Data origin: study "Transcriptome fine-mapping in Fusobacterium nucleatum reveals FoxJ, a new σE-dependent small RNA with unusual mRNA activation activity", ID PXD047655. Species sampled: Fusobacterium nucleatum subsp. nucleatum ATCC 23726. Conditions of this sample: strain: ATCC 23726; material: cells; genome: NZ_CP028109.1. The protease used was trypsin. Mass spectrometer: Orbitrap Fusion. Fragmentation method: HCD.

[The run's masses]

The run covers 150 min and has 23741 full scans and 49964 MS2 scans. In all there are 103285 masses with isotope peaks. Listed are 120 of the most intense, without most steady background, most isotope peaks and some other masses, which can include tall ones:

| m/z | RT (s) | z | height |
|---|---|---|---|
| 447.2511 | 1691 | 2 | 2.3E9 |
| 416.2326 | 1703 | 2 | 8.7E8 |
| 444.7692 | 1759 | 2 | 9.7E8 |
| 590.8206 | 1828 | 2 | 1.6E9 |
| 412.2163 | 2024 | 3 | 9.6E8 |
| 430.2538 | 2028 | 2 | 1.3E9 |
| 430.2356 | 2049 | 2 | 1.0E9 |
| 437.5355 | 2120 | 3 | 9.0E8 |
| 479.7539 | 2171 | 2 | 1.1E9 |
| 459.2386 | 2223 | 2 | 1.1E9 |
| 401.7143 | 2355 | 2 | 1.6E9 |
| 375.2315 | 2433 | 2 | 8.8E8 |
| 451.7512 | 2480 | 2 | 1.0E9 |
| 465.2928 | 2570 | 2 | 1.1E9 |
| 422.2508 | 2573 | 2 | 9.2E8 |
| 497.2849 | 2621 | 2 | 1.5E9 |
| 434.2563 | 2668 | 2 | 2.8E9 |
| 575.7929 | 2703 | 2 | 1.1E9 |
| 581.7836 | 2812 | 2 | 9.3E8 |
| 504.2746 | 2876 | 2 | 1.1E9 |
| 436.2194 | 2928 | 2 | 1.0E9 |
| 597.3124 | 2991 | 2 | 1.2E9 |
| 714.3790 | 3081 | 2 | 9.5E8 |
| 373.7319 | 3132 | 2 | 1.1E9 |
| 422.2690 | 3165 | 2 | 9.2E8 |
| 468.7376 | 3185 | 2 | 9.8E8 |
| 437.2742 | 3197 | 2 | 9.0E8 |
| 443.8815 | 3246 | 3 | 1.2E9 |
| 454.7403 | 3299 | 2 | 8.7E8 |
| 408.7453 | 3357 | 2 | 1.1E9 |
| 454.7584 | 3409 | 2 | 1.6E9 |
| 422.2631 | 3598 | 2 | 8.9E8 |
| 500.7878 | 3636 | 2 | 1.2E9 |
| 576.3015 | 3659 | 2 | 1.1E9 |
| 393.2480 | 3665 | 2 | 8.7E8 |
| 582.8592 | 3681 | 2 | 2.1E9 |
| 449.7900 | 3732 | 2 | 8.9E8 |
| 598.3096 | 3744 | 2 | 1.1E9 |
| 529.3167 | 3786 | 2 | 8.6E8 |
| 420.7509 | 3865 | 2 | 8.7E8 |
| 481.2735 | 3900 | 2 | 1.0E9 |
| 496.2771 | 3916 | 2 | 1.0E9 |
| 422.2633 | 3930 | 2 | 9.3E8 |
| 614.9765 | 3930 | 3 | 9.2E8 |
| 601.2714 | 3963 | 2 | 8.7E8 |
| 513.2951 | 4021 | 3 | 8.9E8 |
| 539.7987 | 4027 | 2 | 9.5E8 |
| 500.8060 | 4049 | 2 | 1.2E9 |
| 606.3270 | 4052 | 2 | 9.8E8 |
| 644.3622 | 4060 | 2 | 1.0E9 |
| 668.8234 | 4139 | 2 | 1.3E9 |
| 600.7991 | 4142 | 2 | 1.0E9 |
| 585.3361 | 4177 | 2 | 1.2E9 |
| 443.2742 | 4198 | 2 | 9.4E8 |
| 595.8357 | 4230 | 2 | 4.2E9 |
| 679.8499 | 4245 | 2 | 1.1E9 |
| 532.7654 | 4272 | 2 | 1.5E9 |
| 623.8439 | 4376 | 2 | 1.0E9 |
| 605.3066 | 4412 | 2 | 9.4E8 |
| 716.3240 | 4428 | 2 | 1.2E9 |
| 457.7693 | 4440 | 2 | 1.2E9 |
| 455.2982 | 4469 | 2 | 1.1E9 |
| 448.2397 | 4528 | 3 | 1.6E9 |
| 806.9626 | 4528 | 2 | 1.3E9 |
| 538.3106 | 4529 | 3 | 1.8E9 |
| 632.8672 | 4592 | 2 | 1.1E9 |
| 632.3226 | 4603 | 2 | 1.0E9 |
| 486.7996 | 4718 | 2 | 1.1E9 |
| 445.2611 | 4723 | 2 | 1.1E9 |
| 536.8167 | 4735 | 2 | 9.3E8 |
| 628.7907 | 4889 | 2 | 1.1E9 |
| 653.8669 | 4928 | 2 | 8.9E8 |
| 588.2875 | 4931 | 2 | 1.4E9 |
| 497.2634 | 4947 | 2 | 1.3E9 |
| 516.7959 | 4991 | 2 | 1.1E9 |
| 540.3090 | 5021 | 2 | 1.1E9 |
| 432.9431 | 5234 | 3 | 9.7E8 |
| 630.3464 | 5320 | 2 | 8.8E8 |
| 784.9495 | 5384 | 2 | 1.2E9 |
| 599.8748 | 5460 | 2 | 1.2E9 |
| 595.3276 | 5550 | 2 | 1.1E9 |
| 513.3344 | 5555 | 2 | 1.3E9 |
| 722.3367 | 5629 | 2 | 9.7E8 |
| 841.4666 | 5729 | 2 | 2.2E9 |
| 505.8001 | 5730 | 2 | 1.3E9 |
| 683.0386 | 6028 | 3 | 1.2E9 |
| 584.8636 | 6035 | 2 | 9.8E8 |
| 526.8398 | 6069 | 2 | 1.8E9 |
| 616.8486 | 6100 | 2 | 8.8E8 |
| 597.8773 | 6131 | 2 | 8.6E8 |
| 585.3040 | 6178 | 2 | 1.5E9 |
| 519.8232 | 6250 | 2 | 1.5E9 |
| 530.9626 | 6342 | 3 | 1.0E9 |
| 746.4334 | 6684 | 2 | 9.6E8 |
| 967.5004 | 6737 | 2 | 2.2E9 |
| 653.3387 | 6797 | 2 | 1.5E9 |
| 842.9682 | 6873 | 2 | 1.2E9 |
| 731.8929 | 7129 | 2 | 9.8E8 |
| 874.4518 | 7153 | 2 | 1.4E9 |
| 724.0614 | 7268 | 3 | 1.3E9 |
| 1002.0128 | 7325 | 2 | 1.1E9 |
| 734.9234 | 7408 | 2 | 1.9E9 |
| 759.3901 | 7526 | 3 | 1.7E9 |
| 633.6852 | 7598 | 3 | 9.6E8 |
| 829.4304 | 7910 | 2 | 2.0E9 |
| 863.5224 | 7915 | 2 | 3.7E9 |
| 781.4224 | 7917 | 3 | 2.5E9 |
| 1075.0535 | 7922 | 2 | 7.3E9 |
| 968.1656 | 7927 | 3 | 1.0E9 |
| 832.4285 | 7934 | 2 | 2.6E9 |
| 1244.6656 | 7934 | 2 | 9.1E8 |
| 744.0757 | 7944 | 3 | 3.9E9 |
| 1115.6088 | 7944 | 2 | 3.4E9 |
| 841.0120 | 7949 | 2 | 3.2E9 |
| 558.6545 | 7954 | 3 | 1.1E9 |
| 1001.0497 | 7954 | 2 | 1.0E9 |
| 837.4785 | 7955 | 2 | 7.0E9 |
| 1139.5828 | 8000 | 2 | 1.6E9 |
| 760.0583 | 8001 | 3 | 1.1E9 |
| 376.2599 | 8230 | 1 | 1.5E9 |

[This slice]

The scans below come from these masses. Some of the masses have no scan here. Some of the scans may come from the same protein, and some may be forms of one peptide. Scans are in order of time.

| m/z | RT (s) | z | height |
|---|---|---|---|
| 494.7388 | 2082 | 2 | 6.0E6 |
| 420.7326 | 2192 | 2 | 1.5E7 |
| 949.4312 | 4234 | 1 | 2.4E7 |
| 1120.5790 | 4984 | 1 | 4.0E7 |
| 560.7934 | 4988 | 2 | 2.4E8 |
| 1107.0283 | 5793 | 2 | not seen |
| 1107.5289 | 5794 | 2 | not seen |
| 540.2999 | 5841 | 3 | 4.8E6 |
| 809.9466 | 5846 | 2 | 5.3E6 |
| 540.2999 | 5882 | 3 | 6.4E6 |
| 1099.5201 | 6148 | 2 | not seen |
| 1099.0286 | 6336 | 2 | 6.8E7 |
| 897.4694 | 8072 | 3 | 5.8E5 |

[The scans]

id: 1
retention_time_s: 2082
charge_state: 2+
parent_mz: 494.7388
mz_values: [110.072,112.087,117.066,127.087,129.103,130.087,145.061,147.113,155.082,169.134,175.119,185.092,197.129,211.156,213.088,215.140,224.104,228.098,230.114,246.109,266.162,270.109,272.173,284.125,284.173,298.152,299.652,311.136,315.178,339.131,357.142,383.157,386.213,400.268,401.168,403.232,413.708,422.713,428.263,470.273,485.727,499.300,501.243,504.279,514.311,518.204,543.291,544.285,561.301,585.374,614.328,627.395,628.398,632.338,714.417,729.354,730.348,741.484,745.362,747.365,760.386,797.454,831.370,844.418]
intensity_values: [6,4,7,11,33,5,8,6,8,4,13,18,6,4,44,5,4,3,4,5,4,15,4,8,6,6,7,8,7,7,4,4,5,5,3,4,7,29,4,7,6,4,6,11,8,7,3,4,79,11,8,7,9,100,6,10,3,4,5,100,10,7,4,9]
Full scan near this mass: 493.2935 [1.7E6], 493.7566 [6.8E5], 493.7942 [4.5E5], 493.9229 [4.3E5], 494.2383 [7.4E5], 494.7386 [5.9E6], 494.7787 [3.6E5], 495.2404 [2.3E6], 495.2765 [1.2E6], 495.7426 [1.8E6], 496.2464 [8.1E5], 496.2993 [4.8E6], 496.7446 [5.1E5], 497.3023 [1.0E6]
Peak assignments: 403.232 is y3, 504.279 is y4, 561.301 is y5, 632.338 is y6, 747.365 is y7, 844.418 is y8, 422.713 is y8(2+), 145.061 is b2, 357.142 is b4, 543.291 is y5-H2O, 614.328 is y6-H2O, 729.354 is y7-H2O, 413.708 is y8-H2O(2+), 224.104 is b3-H2O, 339.131 is b4-H2O, 117.066 is a2, 127.087 is internal GP-CO, 155.082 is internal GP, 185.092 is internal PN[+0.9840]-CO, 213.088 is internal PN[+0.9840], 230.114 is internal AGT, 270.109 is internal GPN[+0.9840], 284.125 is internal PN[+0.9840]A, 315.178 is internal GTR, 386.213 is internal AGTR, 428.263 is internal GTRI, 112.087 is imm. R-NH3
Match: SGPN[+0.9840]AGTRID (confidence 99%)
Protein: Pyridoxamine 5'-phosphate oxidase family protein (pdxH2, D5RCF9)

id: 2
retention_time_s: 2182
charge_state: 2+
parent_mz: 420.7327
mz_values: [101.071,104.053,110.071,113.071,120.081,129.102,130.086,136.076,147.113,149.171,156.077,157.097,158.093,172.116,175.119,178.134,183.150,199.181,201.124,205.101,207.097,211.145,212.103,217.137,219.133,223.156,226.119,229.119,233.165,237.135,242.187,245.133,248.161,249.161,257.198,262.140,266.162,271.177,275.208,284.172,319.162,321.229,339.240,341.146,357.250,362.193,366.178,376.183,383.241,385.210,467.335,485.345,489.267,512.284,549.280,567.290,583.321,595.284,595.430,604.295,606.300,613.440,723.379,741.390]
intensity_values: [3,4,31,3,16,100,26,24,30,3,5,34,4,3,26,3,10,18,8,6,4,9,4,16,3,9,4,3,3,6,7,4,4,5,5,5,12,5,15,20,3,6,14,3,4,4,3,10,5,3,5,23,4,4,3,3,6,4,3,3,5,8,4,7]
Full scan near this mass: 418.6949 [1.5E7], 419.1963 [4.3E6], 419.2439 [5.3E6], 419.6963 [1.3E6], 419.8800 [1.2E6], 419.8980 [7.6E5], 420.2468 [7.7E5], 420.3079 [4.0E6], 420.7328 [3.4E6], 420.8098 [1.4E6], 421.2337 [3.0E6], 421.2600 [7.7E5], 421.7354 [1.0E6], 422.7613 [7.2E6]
Peak assignments: 147.113 is y1, 284.172 is y2, 383.241 is y3, 512.284 is y4, 583.321 is y5, 741.390 is y7, 157.097 is b2, 130.086 is y1-NH3, 266.162 is y2-H2O, 723.379 is y7-H2O, 362.193 is y7-H2O(2+), 129.102 is a2, 201.124 is internal EV-CO, 229.119 is internal EV, 237.135 is internal VH, 366.178 is internal EVH, 110.071 is imm. H
Match: VGTAEVHK (confidence 99%)
Protein: Pyridoxamine 5'-phosphate oxidase family protein (pdxH2, D5RCF9)

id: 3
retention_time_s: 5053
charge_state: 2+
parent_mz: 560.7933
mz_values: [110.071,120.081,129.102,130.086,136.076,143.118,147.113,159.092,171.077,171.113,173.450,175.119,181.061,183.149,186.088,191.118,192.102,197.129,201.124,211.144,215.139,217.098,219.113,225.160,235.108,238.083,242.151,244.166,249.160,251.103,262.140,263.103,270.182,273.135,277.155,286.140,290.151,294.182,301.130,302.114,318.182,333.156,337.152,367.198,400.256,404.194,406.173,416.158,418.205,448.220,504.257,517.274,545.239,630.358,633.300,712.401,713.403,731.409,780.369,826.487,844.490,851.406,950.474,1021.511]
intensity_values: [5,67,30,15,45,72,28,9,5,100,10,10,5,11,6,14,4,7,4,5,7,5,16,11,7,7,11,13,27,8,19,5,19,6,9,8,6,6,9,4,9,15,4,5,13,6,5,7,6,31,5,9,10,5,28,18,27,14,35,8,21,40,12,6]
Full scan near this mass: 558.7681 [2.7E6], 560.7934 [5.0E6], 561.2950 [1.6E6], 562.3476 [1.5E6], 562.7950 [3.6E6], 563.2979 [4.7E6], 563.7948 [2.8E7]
Peak assignments: 147.113 is y1, 262.140 is y2, 448.220 is y3, 633.300 is y5, 780.369 is y6, 851.406 is y7, 950.474 is y8, 1021.511 is y9, 171.113 is b2, 270.182 is b3, 129.102 is y1-H2O, 130.086 is y1-NH3, 545.239 is y4-NH3, 143.118 is a2, 186.088 is internal AN, 191.118 is internal AF-CO, 219.113 is internal AF, 242.151 is internal AVA, 273.135 is internal NW-CO, 290.151 is internal AFA, 301.130 is internal NW, 302.114 is internal WD, 318.182 is internal VAF, 333.156 is internal FAN, 404.194 is internal AFAN, 416.158 is internal NWD, 120.081 is imm. F, 159.092 is imm. W
Match: VAVAFANWDK (confidence 99%)
Protein: Pyridoxamine 5'-phosphate oxidase family protein (pdxH2, D5RCF9)

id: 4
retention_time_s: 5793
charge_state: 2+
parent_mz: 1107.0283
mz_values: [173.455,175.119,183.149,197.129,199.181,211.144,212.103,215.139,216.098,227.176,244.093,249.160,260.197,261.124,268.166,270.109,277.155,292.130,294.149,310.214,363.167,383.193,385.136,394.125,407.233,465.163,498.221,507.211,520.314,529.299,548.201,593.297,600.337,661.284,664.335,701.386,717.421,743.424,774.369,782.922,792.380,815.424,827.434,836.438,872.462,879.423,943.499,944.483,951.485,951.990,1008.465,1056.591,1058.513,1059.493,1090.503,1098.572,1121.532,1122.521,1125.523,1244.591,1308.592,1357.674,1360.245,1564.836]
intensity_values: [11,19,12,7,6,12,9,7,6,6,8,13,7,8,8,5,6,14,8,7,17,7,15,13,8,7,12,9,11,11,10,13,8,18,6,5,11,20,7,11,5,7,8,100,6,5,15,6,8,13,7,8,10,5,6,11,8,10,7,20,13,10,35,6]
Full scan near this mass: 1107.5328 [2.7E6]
Peak assignments: 294.149 is y2, 407.233 is y3, 593.297 is y5, 664.335 is y6, 879.423 is y8, 1008.465 is y9, 1122.521 is y10, 1308.592 is y11, 277.155 is b2, 507.211 is b4, 792.380 is b7, 529.299 is y5-CH4SO, 600.337 is y6-CH4SO, 701.386 is y7-CH4SO, 815.424 is y8-CH4SO, 1058.513 is y10-CH4SO, 1244.591 is y11-CH4SO, 1357.674 is y12-CH4SO, 661.284 is b6-H2O, 774.369 is b7-H2O, 249.160 is a2
Match: IYDDATLIWNENTAGEIM[+15.9949]K (confidence 99%)
Protein: Pyridoxamine 5'-phosphate oxidase family protein (pdxH2, D5RCF9)

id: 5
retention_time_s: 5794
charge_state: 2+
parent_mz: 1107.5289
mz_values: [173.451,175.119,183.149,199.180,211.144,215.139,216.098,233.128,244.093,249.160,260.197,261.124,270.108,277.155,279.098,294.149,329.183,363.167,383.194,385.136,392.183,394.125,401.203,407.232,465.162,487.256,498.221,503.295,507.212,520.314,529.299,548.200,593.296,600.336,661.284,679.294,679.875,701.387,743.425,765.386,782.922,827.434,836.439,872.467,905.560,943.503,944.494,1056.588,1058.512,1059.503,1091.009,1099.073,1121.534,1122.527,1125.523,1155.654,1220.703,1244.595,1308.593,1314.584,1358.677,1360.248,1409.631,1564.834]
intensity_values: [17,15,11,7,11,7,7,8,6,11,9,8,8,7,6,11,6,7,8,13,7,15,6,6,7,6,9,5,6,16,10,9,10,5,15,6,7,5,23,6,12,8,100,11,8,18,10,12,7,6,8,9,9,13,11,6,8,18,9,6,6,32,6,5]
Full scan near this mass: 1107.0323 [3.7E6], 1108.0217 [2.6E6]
Peak assignments: 294.149 is y2, 407.232 is y3, 593.296 is y5, 765.386 is y7, 1122.527 is y10, 1308.593 is y11, 277.155 is b2, 392.183 is b3, 507.212 is b4, 679.294 is b6, 529.299 is y5-CH4SO, 600.336 is y6-CH4SO, 701.387 is y7-CH4SO, 1058.512 is y10-CH4SO, 1244.595 is y11-CH4SO, 661.284 is b6-H2O, 249.160 is a2
Match: IYDDATLIWNENTAGEIM[+15.9949]K as its M+1 isotope (confidence 99%)
Protein: Pyridoxamine 5'-phosphate oxidase family protein (pdxH2, D5RCF9)

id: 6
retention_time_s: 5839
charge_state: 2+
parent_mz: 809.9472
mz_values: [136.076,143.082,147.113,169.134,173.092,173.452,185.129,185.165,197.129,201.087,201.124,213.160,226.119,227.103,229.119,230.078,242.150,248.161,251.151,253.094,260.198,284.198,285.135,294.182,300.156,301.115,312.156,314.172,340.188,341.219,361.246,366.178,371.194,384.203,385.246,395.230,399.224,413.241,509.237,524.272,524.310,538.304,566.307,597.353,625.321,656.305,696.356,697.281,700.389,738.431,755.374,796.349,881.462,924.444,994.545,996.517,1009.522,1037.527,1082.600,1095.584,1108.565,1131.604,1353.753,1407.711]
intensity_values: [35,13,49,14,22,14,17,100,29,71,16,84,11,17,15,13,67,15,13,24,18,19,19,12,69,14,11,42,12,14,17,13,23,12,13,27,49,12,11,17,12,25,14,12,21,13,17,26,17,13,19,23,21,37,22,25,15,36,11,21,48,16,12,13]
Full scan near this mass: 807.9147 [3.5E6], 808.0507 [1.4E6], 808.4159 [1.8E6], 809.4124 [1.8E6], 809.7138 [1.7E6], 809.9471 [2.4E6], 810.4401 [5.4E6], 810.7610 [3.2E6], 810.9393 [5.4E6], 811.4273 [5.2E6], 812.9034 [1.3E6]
Peak assignments: 147.113 is y1, 260.198 is y2, 361.246 is y3, 524.310 is y4, 881.462 is y7, 994.545 is y8, 1131.604 is y9, 566.307 is y9(2+), 143.082 is b2, 242.150 is b3, 341.219 is b4, 738.431 is b7, 996.517 is b9, 1095.584 is b10, 384.203 is internal VFH, 509.237 is internal HIEE, 136.076 is imm. Y
Match: AAVVFHIEEVYTLK (confidence 99%)
Protein: Pyridoxamine 5'-phosphate oxidase family protein (pdxH2, D5RCF9)
Another precursor seems to contribute: AEIVPVDSEHSALFQSLQGFKK (3+), giving 201.087 is b2, 314.172 is b3, 413.241 is b4, 1082.600 is y9, 1353.753 is y12

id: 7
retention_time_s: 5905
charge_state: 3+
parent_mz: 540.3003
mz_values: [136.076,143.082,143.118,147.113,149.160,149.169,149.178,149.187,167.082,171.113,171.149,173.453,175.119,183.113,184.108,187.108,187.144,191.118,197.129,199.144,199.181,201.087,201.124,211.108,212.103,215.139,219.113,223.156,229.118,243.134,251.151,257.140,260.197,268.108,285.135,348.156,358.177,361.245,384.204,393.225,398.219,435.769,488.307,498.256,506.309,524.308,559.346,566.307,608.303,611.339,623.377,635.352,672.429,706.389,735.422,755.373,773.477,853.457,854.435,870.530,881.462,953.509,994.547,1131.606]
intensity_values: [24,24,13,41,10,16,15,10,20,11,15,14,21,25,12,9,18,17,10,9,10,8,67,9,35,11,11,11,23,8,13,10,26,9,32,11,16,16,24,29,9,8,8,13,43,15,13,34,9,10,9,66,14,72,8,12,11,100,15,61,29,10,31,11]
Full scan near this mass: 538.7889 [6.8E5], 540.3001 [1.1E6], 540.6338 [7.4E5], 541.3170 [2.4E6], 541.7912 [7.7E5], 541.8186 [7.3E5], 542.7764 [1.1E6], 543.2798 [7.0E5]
The same neutral mass as scan 6, at another charge. Shared peaks include scan 6's y1, y2, y3, y4, y7, y8, y9 and y9(2+).
Peak assignments: 147.113 is y1, 260.197 is y2, 361.245 is y3, 524.308 is y4, 623.377 is y5, 881.462 is y7, 994.547 is y8, 1131.606 is y9, 566.307 is y9(2+), 143.082 is b2, 136.076 is imm. Y
Match: AAVVFHIEEVYTLK (confidence 99%)
Protein: Pyridoxamine 5'-phosphate oxidase family protein (pdxH2, D5RCF9)
Another precursor seems to contribute: EVFAEIFAR (2+), giving 175.119 is y1, 229.118 is b2, 393.225 is y3, 506.309 is y4, 635.352 is y5, 706.389 is y6, 853.457 is y7

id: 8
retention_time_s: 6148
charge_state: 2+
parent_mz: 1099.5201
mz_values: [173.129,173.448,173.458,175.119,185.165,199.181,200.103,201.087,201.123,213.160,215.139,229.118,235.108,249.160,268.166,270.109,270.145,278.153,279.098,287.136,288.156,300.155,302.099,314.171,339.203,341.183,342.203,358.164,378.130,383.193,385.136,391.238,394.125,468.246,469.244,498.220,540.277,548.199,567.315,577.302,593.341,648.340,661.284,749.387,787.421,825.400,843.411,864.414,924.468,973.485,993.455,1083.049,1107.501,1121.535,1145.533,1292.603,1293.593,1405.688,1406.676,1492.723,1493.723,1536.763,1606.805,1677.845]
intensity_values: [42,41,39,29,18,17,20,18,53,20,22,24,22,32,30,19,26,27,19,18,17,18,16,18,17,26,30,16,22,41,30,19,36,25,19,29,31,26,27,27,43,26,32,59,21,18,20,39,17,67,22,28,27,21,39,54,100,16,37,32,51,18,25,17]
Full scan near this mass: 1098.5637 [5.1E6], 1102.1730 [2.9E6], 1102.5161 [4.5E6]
Compared with scan 4, this peptide measures about 15.02 Da lighter. Moved by the same mass: scan 4's y8 to 864.414, y9 to 993.455, y10 to 1107.501.
Peak assignments: 278.153 is y2, 391.238 is y3, 577.302 is y5, 648.340 is y6, 749.387 is y7, 864.414 is y8, 993.455 is y9, 1107.501 is y10, 1406.676 is y12, 661.284 is b6-H2O, 249.160 is a2, 300.155 is internal GEI, 302.099 is internal DDA, 394.125 is internal YDD
Match: IYDDATLIWNEN[+0.9840]TAGEIMK (confidence 98%)
Protein: Pyridoxamine 5'-phosphate oxidase family protein (pdxH2, D5RCF9)

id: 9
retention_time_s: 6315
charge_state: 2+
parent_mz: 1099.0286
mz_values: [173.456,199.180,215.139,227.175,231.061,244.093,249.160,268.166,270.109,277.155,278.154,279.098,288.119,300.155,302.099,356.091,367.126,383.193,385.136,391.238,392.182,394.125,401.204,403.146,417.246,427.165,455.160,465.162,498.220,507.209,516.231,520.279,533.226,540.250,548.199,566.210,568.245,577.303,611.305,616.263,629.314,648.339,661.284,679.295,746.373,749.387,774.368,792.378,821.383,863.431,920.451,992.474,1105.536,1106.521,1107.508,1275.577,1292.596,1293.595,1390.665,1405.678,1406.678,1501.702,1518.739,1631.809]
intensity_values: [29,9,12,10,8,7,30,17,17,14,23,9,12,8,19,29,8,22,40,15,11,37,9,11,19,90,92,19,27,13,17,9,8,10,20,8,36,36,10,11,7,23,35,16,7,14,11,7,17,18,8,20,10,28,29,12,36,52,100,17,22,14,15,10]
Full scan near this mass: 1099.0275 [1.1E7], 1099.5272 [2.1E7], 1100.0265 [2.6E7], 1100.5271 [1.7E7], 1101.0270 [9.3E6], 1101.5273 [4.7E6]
Against scan 8, this peptide measures about 0.98 Da lighter. Recurring here: scan 8's y2, y3, y5, y6 and y7. Moved by the same mass: scan 8's y8 to 863.431, y9 to 992.474, y10 to 1106.521, y12 to 1405.678.
Peak assignments: 278.154 is y2, 391.238 is y3, 520.279 is y4, 577.303 is y5, 648.339 is y6, 749.387 is y7, 863.431 is y8, 992.474 is y9, 1106.521 is y10, 1292.596 is y11, 1405.678 is y12, 277.155 is b2, 392.182 is b3, 507.209 is b4, 679.295 is b6, 792.378 is b7, 1275.577 is y11-NH3, 661.284 is b6-H2O, 774.368 is b7-H2O, 249.160 is a2, 270.109 is internal DAT-H2O, 288.119 is internal DAT, 300.155 is internal GEI, 302.099 is internal DDA, 394.125 is internal YDD, 401.204 is internal DATL, 403.146 is internal DDAT, 465.162 is internal YDDA, 1293.595 is y11 M+1, 1406.678 is y12 M+1
Match: IYDDATLIWNENTAGEIMK (confidence 99%)
Protein: Pyridoxamine 5'-phosphate oxidase family protein (pdxH2, D5RCF9)

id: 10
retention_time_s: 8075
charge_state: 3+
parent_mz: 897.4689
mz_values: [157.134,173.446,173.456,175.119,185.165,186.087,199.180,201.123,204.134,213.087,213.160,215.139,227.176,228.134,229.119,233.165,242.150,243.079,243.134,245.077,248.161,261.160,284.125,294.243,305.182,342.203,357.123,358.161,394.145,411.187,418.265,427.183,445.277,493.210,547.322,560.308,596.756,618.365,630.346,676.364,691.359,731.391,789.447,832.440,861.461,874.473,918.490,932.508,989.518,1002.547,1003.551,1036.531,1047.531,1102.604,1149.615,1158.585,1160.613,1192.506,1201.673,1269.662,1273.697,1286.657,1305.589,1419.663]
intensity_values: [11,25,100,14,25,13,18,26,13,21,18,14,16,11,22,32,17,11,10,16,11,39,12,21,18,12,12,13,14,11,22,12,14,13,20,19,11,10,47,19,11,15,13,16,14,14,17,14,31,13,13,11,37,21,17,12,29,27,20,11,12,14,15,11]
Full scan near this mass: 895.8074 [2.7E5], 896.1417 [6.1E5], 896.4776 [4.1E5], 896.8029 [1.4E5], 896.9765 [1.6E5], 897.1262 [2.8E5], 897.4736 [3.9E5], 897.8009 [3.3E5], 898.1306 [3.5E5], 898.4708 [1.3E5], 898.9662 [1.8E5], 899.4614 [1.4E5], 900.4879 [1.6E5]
Peak assignments: none
Match: none found

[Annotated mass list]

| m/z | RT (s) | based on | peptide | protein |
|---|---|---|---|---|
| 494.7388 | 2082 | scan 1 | SGPN[+0.9840]AGTRID | pdxH2 |
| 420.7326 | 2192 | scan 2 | VGTAEVHK | pdxH2 |
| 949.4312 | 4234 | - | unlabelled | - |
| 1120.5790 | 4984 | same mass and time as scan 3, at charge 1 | VAVAFANWDK | pdxH2 |
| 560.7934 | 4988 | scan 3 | VAVAFANWDK | pdxH2 |
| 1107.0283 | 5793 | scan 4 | IYDDATLIWNENTAGEIM[+15.9949]K | pdxH2 |
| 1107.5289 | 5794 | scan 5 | IYDDATLIWNENTAGEIM[+15.9949]K as its M+1 isotope | pdxH2 |
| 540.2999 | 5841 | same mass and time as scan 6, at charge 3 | AAVVFHIEEVYTLK | pdxH2 |
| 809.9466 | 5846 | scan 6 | AAVVFHIEEVYTLK | pdxH2 |
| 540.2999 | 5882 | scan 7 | AAVVFHIEEVYTLK | pdxH2 |
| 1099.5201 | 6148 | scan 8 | IYDDATLIWNEN[+0.9840]TAGEIMK | pdxH2 |
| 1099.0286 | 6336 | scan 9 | IYDDATLIWNENTAGEIMK | pdxH2 |
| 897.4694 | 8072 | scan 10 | unlabelled | - |

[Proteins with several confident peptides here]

- Scans 1, 2, 3, 4, 5, 6, 7, 8 and 9: 5 peptides of Pyridoxamine 5'-phosphate oxidase family protein (pdxH2, D5RCF9). These scans cover residues 47-65, 73-82, 89-96 and 117-140 of its 140 residues.